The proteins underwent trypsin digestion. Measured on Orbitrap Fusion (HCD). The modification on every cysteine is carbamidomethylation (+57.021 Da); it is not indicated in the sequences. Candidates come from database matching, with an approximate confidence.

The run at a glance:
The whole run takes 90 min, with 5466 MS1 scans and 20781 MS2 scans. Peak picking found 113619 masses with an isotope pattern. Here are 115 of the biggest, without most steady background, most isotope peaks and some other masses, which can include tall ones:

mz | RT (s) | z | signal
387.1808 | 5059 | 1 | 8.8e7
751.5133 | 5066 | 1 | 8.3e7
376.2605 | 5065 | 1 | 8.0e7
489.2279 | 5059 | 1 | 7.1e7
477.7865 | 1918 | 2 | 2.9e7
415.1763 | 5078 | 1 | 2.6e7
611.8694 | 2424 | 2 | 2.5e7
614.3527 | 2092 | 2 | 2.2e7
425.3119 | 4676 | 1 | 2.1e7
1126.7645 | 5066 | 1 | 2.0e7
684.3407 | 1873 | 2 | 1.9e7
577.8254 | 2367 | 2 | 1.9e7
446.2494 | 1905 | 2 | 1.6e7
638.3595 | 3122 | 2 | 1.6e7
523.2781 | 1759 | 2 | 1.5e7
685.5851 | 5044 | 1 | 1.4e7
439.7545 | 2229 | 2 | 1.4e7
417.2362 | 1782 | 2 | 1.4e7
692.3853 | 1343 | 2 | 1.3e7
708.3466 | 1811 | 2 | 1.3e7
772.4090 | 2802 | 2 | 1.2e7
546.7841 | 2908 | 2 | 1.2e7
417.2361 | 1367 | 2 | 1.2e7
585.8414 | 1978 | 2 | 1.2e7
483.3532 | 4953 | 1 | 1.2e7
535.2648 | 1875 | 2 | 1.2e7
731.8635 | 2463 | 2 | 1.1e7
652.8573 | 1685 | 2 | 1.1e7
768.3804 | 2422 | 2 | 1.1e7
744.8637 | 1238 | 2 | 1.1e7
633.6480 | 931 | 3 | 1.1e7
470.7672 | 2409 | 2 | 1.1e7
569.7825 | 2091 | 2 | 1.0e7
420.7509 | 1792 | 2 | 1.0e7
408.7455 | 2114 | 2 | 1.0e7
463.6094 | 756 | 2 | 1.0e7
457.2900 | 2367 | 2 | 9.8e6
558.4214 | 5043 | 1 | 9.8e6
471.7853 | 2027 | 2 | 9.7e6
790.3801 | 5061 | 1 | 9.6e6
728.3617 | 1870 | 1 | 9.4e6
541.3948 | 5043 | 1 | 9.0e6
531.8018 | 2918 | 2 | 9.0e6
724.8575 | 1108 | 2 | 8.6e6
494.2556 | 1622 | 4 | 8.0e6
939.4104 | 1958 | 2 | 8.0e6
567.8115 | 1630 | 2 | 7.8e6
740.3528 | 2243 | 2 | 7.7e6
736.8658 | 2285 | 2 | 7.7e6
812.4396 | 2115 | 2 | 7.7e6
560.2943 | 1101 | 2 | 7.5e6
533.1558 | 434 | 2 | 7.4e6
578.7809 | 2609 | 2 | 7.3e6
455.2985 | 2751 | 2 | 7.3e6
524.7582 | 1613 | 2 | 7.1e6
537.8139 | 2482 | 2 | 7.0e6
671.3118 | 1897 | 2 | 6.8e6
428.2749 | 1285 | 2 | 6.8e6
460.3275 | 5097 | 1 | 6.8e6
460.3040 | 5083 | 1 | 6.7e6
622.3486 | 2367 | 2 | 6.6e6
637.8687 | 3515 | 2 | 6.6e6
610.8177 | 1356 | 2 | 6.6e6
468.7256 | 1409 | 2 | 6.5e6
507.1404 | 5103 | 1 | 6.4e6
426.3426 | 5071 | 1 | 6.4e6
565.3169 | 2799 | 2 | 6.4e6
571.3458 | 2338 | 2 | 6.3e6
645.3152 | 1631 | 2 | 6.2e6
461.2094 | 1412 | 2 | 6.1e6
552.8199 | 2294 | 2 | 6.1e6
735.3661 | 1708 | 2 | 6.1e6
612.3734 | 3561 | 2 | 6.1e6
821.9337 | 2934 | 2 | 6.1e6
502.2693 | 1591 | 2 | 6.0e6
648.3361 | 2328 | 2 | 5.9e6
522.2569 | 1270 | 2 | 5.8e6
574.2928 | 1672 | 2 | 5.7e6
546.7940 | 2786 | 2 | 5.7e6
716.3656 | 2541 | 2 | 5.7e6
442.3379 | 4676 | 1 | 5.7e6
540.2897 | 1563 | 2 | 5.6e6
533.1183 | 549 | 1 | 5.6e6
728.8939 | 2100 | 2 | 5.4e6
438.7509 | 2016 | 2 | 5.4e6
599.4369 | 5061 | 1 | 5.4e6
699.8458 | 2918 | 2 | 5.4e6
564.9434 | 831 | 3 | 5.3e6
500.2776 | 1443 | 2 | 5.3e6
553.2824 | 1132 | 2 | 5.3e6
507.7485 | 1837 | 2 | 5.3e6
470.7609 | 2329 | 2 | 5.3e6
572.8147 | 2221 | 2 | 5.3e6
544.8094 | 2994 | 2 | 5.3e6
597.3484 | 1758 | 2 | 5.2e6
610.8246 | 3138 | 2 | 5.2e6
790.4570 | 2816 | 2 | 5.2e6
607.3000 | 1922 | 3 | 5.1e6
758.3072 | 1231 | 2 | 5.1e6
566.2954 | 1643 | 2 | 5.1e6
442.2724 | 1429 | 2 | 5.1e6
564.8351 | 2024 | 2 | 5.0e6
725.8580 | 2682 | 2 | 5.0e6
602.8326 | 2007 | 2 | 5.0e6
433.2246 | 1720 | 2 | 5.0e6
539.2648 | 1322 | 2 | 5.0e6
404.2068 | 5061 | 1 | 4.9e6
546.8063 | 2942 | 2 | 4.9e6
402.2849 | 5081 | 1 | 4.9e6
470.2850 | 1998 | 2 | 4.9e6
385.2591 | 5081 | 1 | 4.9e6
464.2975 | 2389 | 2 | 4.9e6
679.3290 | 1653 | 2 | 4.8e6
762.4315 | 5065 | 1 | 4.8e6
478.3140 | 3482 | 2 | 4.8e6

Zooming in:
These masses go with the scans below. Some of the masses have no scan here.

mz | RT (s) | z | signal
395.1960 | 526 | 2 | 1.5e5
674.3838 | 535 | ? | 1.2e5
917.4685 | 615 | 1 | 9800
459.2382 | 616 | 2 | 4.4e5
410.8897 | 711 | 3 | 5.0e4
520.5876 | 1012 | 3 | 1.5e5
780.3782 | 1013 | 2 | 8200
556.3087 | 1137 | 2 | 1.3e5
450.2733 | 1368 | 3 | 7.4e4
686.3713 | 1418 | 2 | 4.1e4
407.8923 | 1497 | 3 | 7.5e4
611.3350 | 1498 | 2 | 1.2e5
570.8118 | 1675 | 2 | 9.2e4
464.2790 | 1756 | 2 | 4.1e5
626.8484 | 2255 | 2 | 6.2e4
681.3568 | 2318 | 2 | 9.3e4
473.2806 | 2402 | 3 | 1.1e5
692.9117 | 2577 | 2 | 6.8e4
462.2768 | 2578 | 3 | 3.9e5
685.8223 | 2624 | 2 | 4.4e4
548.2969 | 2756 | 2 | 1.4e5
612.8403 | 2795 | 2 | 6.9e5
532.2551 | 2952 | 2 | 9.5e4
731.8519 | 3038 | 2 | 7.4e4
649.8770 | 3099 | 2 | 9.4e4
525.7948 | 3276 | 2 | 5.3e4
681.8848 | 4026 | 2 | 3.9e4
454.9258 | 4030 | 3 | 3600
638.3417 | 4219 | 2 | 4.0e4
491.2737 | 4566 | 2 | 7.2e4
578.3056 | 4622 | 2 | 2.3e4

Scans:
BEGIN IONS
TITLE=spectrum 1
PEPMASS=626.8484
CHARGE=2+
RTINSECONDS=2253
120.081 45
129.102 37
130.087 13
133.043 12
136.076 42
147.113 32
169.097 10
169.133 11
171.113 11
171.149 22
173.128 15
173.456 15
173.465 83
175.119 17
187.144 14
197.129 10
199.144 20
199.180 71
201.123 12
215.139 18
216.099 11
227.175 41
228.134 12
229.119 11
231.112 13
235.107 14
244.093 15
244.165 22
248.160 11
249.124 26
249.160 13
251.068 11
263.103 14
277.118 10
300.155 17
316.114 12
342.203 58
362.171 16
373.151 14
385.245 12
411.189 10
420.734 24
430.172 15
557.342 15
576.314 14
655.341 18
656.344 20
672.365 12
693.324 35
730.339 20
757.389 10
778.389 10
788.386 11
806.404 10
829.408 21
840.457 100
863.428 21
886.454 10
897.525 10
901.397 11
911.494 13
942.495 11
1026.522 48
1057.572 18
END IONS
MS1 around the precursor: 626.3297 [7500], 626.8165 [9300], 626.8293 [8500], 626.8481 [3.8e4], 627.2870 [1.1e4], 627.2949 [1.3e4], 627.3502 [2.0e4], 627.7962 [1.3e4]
Potential peptides: no reliable match

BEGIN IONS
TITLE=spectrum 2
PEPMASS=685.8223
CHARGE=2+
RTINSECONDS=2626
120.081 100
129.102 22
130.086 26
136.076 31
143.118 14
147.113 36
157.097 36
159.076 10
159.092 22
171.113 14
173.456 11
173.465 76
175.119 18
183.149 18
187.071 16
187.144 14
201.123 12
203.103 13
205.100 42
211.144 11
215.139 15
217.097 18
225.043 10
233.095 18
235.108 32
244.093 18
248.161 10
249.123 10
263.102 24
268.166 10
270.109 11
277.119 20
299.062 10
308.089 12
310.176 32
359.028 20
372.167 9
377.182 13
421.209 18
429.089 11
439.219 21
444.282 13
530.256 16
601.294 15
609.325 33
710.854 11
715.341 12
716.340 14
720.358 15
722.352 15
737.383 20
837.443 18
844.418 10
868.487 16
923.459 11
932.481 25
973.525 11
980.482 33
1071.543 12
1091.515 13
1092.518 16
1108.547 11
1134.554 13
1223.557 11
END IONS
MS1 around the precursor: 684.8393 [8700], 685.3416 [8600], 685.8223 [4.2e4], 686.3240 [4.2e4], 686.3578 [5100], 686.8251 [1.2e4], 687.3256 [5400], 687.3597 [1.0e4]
Potential peptides:
#1 FDQGWQGIEYK [99%]
Annotation:
120.081,F immonium
129.102,y1-H2O+
130.086,y1-NH3+
136.076,Y immonium
147.113,y1+
159.092,W immonium
235.108,a2+
263.102,b2+
310.176,y2+
372.167,QGW internal
421.209,y3-H2O+
439.219,y3+
609.325,y5+
720.358,y6-NH3+
737.383,y6+
923.459,y7+
980.482,y8+
1091.515,y9-NH3+
1092.518,y9-NH3+ isotope
1108.547,y9+
1223.557,y10+

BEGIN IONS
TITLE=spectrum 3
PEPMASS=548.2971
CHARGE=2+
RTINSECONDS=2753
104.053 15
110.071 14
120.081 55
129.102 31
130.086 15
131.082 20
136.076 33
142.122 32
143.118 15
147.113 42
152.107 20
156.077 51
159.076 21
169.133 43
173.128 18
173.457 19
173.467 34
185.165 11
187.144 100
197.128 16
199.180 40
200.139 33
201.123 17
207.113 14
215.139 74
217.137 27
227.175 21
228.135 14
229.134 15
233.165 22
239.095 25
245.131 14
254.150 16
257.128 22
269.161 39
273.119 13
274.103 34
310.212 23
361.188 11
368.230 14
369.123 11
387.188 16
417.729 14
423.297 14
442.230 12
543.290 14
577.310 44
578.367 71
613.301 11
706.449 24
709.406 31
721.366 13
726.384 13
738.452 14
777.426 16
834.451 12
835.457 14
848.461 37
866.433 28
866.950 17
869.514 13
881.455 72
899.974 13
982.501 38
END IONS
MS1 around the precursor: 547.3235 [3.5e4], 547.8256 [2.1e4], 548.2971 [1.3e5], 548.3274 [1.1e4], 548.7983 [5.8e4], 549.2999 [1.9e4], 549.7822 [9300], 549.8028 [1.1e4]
Potential peptides:
#1 LTGDMPLVLH [99%]
Annotation:
104.053,M immonium
110.071,H immonium
156.077,y1+
187.144,a2+
197.128,b2-H2O+
215.139,b2+
254.150,b3-H2O+
269.161,y2+
274.103,TGD internal
310.212,PLV internal
368.230,y3+
387.188,b4+
423.297,PLVL internal
578.367,y5+
709.406,y6+
881.455,y8+
982.501,y9+

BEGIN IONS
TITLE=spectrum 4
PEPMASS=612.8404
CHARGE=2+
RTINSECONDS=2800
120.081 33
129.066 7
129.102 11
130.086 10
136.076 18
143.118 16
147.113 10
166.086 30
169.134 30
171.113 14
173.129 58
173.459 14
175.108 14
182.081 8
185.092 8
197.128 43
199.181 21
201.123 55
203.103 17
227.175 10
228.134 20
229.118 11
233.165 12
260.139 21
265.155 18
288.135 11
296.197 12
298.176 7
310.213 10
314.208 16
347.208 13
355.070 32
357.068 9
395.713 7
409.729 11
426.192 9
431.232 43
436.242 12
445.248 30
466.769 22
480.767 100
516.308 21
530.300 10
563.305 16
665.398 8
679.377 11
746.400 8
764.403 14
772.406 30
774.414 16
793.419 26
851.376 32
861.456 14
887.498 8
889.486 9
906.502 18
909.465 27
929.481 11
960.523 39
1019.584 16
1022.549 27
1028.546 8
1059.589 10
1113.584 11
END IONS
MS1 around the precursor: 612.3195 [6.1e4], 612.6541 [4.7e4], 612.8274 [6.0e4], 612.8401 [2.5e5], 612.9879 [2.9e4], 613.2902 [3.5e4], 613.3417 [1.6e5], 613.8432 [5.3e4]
Potential peptides:
#1 VPVLNGHTAAVF [99%]
Annotation:
120.081,F immonium
166.086,y1+
169.134,a2+
197.128,b2+
265.155,y2+
296.197,b3+
310.213,PVL internal
409.729,b8++
436.242,b9-H2O++
445.248,b9++
480.767,b10++
530.300,b11++
563.305,y11++
889.486,b9+
929.481,y9+
960.523,b10+
1028.546,y10+
1059.589,b11+

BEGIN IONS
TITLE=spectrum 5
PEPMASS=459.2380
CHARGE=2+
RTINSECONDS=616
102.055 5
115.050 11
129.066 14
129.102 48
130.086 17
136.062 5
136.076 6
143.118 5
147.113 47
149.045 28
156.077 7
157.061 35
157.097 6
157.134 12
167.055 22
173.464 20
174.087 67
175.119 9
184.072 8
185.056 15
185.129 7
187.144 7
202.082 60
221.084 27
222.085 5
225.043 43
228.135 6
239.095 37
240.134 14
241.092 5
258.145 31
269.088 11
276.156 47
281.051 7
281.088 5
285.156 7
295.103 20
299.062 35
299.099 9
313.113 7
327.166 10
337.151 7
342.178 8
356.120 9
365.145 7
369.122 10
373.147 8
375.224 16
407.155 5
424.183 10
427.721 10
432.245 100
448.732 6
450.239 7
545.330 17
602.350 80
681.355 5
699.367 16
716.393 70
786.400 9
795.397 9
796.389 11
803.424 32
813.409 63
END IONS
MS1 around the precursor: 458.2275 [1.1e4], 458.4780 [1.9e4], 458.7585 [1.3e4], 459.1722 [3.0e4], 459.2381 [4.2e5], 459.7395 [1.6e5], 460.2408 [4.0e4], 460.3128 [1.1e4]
Potential peptides:
#1 NSNGIGVEK [99%]
Annotation:
102.055,E immonium
129.102,y1-H2O+
130.086,y1-NH3+
147.113,y1+
157.097,GV internal
174.087,a2+
184.072,b2-H2O+
185.056,b2-NH3+
202.082,b2+
228.135,GIG internal
258.145,y2-H2O+
276.156,y2+
285.156,NGI internal
299.099,b3-NH3+
342.178,NGIG internal
356.120,b4-NH3+
373.147,b4+
375.224,y3+
432.245,y4+
545.330,y5+
602.350,y6+
699.367,y7-NH3+
716.393,y7+
786.400,y8-NH3+
803.424,y8+

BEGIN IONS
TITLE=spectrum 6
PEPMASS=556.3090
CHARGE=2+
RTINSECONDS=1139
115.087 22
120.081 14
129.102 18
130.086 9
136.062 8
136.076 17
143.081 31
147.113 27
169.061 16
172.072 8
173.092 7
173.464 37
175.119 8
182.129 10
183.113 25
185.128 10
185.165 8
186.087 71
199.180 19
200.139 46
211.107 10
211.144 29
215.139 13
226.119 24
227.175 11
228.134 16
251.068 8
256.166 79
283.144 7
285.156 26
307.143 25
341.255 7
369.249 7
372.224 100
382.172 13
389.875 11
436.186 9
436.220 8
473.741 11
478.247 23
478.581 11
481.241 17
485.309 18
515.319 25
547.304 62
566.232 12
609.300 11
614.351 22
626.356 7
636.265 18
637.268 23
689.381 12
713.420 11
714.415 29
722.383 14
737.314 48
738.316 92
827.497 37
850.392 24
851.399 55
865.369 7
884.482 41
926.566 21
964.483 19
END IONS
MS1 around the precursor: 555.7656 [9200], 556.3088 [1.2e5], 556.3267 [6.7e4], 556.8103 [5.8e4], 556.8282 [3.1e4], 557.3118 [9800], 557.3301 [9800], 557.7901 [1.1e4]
Potential peptides:
#1 QVGNVEIPQK [99%]
Annotation:
129.102,y1-H2O+
130.086,y1-NH3+
147.113,y1+
200.139,a2+
211.107,b2-NH3+
228.134,b2+
285.156,b3+
372.224,y3+
382.172,b4-NH3+
481.241,b5-NH3+
485.309,y4+
547.304,prec-H2O++
609.300,b6-H2O+
614.351,y5+
713.420,y6+
722.383,b7-H2O+
884.482,y8+

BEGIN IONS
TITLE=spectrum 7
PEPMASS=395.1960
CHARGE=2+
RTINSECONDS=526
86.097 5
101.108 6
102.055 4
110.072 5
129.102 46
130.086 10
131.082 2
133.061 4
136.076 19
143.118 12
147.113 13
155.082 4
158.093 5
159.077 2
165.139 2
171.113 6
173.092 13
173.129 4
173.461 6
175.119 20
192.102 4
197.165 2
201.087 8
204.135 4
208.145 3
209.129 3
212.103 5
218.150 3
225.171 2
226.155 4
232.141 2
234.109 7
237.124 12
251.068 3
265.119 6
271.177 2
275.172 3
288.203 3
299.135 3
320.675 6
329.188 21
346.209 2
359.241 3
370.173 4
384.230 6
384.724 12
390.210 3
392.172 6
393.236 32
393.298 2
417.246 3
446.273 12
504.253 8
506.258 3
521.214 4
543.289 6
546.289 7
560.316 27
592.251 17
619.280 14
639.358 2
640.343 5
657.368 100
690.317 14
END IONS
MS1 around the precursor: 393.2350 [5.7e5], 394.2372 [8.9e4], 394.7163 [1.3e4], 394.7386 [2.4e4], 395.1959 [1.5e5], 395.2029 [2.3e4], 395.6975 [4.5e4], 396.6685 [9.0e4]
Potential peptides: none found

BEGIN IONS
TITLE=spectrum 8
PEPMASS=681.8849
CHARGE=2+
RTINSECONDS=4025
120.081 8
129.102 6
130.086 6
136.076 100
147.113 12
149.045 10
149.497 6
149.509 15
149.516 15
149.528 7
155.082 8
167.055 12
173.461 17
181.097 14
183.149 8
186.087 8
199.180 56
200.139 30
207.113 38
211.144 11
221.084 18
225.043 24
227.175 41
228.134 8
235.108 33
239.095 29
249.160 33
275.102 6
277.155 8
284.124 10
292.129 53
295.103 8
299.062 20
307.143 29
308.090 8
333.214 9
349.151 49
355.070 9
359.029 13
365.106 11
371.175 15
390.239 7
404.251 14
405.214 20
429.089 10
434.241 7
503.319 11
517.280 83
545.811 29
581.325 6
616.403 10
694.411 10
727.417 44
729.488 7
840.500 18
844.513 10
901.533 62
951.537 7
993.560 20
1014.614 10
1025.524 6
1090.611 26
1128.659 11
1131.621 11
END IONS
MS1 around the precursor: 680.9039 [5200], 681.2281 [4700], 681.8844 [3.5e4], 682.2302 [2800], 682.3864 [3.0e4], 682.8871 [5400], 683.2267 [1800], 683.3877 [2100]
Potential peptides:
#1 YANIGDIIVASVK [99%]
Annotation:
129.102,y1-H2O+
130.086,y1-NH3+
136.076,Y immonium
147.113,y1+
207.113,a2+
235.108,b2+
333.214,y3+
349.151,b3+
404.251,y4+
503.319,y5+
616.403,y6+
729.488,y7+
844.513,y8+
901.533,y9+
1014.614,y10+
1128.659,y11+

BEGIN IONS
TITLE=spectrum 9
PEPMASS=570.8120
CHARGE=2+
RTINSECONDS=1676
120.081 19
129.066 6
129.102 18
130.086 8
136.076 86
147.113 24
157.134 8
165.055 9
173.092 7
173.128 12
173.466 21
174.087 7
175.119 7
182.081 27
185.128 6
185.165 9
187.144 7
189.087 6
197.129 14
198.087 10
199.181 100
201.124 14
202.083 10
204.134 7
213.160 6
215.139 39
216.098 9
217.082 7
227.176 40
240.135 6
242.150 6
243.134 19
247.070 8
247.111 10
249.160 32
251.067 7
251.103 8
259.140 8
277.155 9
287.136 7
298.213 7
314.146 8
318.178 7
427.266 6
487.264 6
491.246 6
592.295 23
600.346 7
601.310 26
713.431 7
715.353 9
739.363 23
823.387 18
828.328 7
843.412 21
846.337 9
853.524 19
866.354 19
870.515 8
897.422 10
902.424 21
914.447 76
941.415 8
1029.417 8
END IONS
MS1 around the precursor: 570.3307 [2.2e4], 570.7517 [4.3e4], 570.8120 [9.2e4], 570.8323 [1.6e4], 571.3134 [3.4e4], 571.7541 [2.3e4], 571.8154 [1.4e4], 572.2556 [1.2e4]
Potential peptides:
#1 IIAGANPWNGK [99%]
Annotation:
129.102,y1-H2O+
130.086,y1-NH3+
147.113,y1+
199.181,a2+
204.134,y2+
227.176,b2+
242.150,IAG internal
298.213,b3+
314.146,AGAN internal
318.178,y3+
601.310,y5+
715.353,y6+
843.412,y8+
897.422,y9-NH3+
914.447,y9+

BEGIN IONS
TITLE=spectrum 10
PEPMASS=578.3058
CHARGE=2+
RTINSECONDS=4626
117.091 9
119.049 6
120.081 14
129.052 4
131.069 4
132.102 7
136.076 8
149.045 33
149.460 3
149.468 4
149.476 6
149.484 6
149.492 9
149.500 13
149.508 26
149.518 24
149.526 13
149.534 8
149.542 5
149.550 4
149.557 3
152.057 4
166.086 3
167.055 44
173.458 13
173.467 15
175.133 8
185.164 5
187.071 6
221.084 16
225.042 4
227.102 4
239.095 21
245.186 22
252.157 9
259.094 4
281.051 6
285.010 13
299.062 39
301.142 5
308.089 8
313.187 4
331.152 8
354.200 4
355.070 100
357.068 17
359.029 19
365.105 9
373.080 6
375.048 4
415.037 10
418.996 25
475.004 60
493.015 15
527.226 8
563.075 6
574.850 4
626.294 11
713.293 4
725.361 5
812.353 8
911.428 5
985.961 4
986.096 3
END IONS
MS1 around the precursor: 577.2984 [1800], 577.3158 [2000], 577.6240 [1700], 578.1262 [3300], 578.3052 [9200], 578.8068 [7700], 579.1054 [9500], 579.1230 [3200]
Potential peptides:
#1 ADPEWNVVLL [70%]
#2 other [30%]
Annotation:
132.102,y1+
187.071,b2+
245.186,y2+
713.293,b6+
812.353,b7+
911.428,b8+

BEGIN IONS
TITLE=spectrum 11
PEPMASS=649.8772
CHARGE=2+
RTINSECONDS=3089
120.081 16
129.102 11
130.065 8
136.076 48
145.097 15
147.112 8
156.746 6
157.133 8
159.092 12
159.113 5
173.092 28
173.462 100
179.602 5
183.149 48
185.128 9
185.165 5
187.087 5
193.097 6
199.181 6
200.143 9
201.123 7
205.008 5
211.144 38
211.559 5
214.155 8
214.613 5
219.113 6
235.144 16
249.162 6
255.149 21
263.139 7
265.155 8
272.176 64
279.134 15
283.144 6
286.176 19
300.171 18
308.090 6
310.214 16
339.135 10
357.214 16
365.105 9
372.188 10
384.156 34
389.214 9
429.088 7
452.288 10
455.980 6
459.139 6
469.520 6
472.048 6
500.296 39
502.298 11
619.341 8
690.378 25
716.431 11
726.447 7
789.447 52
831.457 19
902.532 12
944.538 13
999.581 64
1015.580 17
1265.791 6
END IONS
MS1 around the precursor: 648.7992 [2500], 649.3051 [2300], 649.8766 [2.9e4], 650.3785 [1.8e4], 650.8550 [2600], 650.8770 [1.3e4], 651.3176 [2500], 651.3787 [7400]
Potential peptides:
#1 WLPIVAASQSVK [95%]
Annotation:
129.102,y1-H2O+
147.112,y1+
159.092,W immonium
272.176,a2+
300.171,b2+
310.214,PIV internal
452.288,PIVAA internal
500.296,y10++
619.341,y6+
690.378,y7+
789.447,y8+
902.532,y9+
999.581,y10+

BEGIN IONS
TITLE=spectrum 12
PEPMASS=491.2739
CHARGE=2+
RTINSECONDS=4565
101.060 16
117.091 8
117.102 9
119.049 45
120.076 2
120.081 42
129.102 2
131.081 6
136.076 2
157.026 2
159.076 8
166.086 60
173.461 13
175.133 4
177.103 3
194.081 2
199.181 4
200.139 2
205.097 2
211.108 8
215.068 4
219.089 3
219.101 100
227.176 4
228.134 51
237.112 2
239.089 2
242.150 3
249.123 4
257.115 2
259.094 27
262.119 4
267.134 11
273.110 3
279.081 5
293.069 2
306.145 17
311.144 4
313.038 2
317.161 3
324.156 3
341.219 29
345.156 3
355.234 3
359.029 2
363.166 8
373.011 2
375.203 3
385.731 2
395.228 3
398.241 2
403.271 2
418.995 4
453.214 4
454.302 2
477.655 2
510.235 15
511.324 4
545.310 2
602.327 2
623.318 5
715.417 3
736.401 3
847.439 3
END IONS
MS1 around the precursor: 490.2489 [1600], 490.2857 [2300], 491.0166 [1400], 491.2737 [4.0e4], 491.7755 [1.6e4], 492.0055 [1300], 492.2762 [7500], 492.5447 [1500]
Potential peptides:
#1 VQLIGFGTF [50%]
#2 VQIIGFGTF [50%]
Leucine and isoleucine cannot be told apart here.
Annotation for the first candidate:
120.081,F immonium
131.081,GT-CO internal
159.076,GT internal
166.086,y1+
177.103,GF-CO internal
199.181,LI-CO internal
200.139,a2+
205.097,GF internal
211.108,b2-NH3+
227.176,LI internal
228.134,b2+
242.150,QL internal
249.123,y2-H2O+
262.119,GFG internal
267.134,y2+
306.145,y3-H2O+
324.156,y3+
341.219,b3+
355.234,QLI internal
363.166,GFGT internal
375.203,IGFG internal
453.214,y4-H2O+
454.302,b4+
510.235,y5-H2O+
511.324,b5+
623.318,y6-H2O+
715.417,b7+
736.401,y7-H2O+

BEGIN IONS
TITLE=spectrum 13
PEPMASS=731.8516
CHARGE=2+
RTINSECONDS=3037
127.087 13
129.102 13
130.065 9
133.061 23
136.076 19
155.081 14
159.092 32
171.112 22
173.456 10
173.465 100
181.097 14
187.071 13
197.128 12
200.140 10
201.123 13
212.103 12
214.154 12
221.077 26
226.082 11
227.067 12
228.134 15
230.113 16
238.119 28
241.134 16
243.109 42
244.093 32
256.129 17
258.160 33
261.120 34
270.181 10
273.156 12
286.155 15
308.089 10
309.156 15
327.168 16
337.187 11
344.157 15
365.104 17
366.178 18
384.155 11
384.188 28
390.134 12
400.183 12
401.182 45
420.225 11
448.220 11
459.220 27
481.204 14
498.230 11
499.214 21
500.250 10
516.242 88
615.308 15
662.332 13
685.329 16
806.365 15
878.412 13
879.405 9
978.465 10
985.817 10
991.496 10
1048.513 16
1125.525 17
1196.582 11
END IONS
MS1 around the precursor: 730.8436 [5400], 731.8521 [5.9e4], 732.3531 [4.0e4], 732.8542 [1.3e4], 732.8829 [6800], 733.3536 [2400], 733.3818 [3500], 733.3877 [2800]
Potential peptides:
#1 WVDVGGAYVGPTQN [99%]
Annotation:
133.061,y1+
136.076,Y immonium
159.092,W immonium
238.119,GPT-H2O internal
243.109,y2-H2O+
244.093,y2-NH3+
256.129,GPT internal
258.160,a2+
261.120,y2+
286.155,b2+
309.156,PTQ-H2O internal
327.168,PTQ internal
344.157,y3-H2O+
384.188,GPTQ internal
401.182,b3+
459.220,y4+
498.230,y5-H2O+
499.214,y5-NH3+
500.250,b4+
516.242,y5+
615.308,y6+
685.329,b7+

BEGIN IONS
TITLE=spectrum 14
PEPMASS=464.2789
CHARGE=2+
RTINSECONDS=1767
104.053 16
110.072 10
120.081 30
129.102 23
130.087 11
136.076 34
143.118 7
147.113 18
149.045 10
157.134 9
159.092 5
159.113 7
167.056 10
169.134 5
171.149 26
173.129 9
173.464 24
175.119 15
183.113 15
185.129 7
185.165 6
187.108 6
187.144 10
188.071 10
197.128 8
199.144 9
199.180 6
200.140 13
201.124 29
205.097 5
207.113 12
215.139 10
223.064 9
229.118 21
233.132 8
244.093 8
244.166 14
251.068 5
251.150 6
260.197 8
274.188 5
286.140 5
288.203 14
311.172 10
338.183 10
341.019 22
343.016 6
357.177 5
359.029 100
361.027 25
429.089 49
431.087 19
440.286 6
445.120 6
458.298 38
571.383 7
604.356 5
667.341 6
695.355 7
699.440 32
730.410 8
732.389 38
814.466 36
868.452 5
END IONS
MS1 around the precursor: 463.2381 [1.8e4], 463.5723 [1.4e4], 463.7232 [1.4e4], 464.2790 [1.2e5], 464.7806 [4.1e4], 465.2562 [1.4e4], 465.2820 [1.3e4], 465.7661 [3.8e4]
Potential peptides:
#1 LN(deam)GALPTIK [99%]
Annotation:
129.102,y1-H2O+
130.087,y1-NH3+
147.113,y1+
201.124,a2+
229.118,b2+
244.093,N(deam)GA internal
260.197,y2+
286.140,b3+
357.177,b4+
440.286,y4-H2O+
458.298,y4+
571.383,y5+
699.440,y7+
814.466,y8+

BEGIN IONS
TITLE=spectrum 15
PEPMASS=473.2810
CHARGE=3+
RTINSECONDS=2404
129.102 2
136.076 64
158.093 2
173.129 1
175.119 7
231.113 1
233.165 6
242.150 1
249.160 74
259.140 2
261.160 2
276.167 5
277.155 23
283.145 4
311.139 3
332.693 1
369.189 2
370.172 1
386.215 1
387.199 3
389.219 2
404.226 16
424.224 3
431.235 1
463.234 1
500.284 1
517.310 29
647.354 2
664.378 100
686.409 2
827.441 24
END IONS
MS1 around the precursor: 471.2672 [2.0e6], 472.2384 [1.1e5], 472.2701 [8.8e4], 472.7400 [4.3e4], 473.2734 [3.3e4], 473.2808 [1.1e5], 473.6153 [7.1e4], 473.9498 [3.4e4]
Potential peptides:
#1 YDVILKPVITEK [55%]
#2 other [45%]
Annotation:
129.102,y1-H2O+
136.076,Y immonium
686.409,y6+

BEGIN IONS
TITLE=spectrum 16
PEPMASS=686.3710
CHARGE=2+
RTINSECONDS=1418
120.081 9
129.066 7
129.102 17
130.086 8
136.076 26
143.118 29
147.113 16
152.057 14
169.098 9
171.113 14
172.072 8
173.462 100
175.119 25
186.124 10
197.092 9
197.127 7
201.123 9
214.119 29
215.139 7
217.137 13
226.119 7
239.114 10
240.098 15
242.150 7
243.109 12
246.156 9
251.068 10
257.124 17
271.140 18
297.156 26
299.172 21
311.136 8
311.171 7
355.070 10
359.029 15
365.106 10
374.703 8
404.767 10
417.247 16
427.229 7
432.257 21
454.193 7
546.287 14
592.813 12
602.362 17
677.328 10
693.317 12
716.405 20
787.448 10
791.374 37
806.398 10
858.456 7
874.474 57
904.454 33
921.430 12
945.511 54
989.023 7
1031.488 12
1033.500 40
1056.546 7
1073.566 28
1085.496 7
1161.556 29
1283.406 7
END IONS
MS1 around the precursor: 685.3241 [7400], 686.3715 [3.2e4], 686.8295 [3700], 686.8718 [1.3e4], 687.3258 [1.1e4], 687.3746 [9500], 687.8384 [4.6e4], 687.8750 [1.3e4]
Potential peptides:
#1 GLQQASANGISVAR [99%]
Annotation:
143.118,a2+
171.113,b2+
175.119,y1+
243.109,ANG internal
246.156,y2+
299.172,b3+
427.229,b4+
432.257,y4+
602.362,y6+
716.405,y7+
787.448,y8+
874.474,y9+
945.511,y10+
1056.546,y11-NH3+
1073.566,y11+

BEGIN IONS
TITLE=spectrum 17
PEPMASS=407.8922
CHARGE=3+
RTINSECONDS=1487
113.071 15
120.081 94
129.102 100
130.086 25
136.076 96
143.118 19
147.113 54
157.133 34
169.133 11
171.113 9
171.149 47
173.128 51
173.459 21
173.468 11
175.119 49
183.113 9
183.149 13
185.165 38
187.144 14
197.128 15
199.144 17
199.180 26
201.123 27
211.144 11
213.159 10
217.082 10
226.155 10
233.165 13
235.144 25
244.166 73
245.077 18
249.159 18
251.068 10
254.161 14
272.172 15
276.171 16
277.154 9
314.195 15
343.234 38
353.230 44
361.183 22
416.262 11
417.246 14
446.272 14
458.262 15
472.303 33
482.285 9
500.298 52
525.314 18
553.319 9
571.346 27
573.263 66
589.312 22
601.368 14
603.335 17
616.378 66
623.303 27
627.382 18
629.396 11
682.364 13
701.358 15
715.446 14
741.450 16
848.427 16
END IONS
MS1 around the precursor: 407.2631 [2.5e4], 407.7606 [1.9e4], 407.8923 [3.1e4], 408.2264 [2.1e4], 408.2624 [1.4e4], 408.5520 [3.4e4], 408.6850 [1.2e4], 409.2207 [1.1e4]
Potential peptides:
#1 RPVFVTDYPK [90%]
Annotation:
120.081,F immonium
129.102,y1-H2O+
130.086,y1-NH3+
136.076,Y immonium
147.113,y1+
226.155,y2-H2O+
244.166,y2+
254.161,b2+
353.230,b3+
472.303,a4+
482.285,b4-H2O+
500.298,b4+
623.303,y5+

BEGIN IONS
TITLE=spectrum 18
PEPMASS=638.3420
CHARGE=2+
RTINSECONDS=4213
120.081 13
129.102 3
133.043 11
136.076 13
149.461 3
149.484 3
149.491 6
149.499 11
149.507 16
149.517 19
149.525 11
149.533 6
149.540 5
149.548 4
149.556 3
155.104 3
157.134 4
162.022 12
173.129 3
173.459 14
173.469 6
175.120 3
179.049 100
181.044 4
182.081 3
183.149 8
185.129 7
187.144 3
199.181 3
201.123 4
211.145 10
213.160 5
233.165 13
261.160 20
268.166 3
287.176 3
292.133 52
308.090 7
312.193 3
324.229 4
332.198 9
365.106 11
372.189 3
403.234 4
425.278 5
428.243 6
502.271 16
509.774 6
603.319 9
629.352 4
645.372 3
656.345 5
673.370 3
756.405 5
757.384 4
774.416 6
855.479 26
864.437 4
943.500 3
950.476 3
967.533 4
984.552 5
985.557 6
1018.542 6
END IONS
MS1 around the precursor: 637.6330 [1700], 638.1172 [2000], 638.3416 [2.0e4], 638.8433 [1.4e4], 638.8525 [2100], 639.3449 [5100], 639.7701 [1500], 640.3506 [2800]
Potential peptides:
#1 ALFANGVTPIIC [99%]
Annotation:
120.081,F immonium
133.043,C(cam) immonium
157.134,a2+
173.129,VT-CO internal
179.049,y1+
183.149,PI-CO internal
185.129,b2+
201.123,VT internal
211.145,PI internal
233.165,LF-CO internal
261.160,LF internal
292.133,y2+
312.193,TPI internal
324.229,PII internal
332.198,b3+
372.189,NGVT internal
403.234,b4+
425.278,TPII internal
502.271,y4+
603.319,y5+
645.372,a7+
656.345,b7-NH3+
673.370,b7+
756.405,b8-H2O+
757.384,b8-NH3+
774.416,b8+
967.533,b10-NH3+
984.552,b10+
985.557,b10+ isotope

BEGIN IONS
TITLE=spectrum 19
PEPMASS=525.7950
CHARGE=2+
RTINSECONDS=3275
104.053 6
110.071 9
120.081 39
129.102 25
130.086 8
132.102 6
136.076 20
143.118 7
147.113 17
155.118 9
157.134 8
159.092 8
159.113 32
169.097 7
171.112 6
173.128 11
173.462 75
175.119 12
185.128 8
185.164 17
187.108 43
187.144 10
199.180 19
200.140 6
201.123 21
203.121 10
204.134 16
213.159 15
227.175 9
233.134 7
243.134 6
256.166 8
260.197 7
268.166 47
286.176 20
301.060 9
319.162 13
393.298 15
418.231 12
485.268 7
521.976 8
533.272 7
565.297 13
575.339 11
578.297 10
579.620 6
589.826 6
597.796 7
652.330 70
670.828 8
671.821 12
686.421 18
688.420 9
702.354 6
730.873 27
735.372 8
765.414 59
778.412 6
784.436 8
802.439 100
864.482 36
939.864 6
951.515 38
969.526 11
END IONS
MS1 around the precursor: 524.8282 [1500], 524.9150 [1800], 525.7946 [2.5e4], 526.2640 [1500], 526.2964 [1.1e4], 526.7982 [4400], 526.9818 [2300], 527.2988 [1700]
Potential peptides:
#1 VSVLSFVDGK [99%]
Annotation:
120.081,F immonium
129.102,y1-H2O+
130.086,y1-NH3+
147.113,y1+
159.113,a2+
169.097,b2-H2O+
173.128,LS-CO internal
185.164,VL-CO internal
187.108,b2+
201.123,LS internal
204.134,y2+
213.159,VL internal
268.166,b3-H2O+
286.176,b3+
319.162,y3+
418.231,y4+
565.297,y5+
652.330,y6+
765.414,y7+
864.482,y8+
951.515,y9+

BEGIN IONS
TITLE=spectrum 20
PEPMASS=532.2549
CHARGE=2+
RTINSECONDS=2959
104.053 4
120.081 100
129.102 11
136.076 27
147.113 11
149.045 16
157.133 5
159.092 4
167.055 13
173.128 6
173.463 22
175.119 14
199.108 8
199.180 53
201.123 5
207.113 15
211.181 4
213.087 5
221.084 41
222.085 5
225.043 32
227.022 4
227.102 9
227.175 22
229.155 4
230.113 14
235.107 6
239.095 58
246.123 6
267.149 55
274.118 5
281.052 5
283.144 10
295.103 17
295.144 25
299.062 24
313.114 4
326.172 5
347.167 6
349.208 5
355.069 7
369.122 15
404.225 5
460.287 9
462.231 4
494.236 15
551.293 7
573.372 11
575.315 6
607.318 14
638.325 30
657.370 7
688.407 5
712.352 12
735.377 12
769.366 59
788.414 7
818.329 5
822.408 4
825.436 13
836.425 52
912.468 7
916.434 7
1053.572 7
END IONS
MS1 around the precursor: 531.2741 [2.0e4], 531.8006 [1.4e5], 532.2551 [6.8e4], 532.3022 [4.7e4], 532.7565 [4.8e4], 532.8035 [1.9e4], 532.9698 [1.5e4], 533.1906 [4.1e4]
Potential peptides:
#1 FFMSFTQR [99%]
Annotation:
104.053,M immonium
120.081,F immonium
175.119,y1+
267.149,a2+
295.144,b2+
404.225,y3+
551.293,y4+
638.325,y5+
769.366,y6+
916.434,y7+
Further peaks fit a co-eluting peptide: LITQLFGDR/2 at m/z 531.80, with b2+ 227.175, y3+ 347.167, y4+ 494.236, y5+ 607.318, y6+ 735.377, y7+ 836.425

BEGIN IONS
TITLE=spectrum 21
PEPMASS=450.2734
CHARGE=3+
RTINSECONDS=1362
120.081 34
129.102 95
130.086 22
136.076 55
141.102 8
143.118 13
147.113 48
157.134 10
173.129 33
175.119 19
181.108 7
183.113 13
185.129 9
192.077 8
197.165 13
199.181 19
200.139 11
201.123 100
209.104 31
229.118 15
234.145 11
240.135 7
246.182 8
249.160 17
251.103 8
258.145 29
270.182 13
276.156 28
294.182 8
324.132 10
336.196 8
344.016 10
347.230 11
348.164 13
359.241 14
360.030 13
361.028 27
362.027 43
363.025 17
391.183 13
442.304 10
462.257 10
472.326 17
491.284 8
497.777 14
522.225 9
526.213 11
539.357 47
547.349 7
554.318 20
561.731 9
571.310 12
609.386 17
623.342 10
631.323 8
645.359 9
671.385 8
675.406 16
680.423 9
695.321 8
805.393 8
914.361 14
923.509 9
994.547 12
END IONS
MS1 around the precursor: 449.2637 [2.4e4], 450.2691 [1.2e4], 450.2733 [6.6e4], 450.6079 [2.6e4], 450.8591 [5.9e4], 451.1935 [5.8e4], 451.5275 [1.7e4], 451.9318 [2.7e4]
Potential peptides:
#1 KIIADQAHLLAR [90%]
Annotation:
175.119,y1+
359.241,y3+
462.257,y8++
472.326,y4+
497.777,y9++
554.318,y10++
609.386,y5+
680.423,y6+
923.509,y8+
994.547,y9+
Further peaks fit a co-eluting peptide: AKLEEVGATVTVK/3 at m/z 448.93, with y1+ 147.113, b2+ 200.139, y2+ 246.182, y3+ 347.230, y5+ 547.349, b5+ 571.310, y7+ 675.406

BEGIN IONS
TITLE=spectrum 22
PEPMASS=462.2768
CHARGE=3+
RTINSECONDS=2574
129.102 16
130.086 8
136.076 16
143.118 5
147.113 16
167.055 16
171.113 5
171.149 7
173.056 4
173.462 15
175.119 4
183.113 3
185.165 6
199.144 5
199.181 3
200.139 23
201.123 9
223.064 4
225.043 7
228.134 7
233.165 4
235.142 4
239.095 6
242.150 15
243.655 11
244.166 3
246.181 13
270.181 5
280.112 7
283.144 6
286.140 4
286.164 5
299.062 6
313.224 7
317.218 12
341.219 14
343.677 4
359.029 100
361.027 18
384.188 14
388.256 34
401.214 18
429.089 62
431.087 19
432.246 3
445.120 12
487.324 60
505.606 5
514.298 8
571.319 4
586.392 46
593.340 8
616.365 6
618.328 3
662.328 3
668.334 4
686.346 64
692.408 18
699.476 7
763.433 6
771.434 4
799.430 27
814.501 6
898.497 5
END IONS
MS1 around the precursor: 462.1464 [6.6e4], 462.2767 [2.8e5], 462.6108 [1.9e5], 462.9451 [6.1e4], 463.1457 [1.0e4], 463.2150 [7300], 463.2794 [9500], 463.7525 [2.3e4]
Potential peptides:
#1 KTGNIGDIVVAAVK [99%]
Annotation:
129.102,y1-H2O+
130.086,y1-NH3+
143.118,IG-CO internal
147.113,y1+
171.113,IG internal
171.149,VV-CO internal
173.056,GD internal
199.144,VV internal
200.139,NI-CO internal
228.134,NI internal
242.150,VAA internal
244.166,y5++
246.181,y2+
270.181,VVA internal
286.140,IGD internal
286.164,b6++
317.218,y3+
341.219,VVAA internal
343.677,b7++
384.188,b4-NH3+
388.256,y4+
401.214,b4+
487.324,y5+
514.298,b5+
571.319,b6+
586.392,y6+
668.334,b7-H2O+
686.346,b7+
699.476,y7+
771.434,a8+
799.430,b8+
814.501,y8+
898.497,b9+

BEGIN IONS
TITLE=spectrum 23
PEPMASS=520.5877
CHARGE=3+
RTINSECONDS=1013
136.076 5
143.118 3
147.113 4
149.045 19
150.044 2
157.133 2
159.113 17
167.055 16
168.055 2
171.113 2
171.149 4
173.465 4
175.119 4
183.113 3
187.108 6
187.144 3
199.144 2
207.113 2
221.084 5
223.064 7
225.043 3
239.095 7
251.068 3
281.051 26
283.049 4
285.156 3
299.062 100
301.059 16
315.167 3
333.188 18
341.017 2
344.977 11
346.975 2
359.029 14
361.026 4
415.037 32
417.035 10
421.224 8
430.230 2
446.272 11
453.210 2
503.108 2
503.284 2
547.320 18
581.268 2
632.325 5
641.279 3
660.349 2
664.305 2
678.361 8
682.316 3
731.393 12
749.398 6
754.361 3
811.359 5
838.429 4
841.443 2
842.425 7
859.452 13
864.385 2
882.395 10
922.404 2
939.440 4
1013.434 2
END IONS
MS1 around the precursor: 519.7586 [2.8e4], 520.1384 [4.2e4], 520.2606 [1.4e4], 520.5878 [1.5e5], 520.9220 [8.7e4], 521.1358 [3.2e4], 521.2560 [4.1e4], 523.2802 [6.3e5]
Potential peptides:
#1 VTHDQTEAMTLGTR [99%]
Annotation:
175.119,y1+
183.113,b2-H2O+
333.188,y3+
446.272,y4+
453.210,b4+
547.320,y5+
581.268,b5+
660.349,y6-H2O+
664.305,b6-H2O+
678.361,y6+
682.316,b6+
731.393,y7-H2O+
749.398,y7+
811.359,b7+
864.385,b8-H2O+
882.395,b8+
1013.434,b9+

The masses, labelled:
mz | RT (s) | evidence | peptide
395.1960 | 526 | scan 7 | unassigned
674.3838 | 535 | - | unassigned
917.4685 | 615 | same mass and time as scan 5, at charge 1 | NSNGIGVEK
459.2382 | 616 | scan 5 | NSNGIGVEK
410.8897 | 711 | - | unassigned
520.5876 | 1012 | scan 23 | VTHDQTEAMTLGTR
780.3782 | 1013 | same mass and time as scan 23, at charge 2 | VTHDQTEAMTLGTR
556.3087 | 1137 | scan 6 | QVGNVEIPQK
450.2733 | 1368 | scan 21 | KIIADQAHLLAR
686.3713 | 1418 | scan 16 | GLQQASANGISVAR
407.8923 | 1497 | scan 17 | RPVFVTDYPK
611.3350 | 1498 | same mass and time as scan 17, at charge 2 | RPVFVTDYPK
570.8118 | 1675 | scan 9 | IIAGANPWNGK
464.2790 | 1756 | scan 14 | LN(deam)GALPTIK
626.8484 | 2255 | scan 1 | unassigned
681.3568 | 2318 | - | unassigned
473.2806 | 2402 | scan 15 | YDVILKPVITEK (uncertain)
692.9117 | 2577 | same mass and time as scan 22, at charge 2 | KTGNIGDIVVAAVK
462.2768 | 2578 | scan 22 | KTGNIGDIVVAAVK
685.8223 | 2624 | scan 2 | FDQGWQGIEYK
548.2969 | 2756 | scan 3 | LTGDMPLVLH
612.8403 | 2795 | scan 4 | VPVLNGHTAAVF
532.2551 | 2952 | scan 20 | FFMSFTQR
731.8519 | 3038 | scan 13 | WVDVGGAYVGPTQN
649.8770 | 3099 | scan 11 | WLPIVAASQSVK
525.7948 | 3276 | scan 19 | VSVLSFVDGK
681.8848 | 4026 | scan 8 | YANIGDIIVASVK
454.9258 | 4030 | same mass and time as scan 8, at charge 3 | YANIGDIIVASVK
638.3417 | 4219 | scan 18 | ALFANGVTPIIC
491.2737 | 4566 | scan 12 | VQLIGFGTF (I or L uncertain)
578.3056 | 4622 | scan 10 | ADPEWNVVLL (uncertain)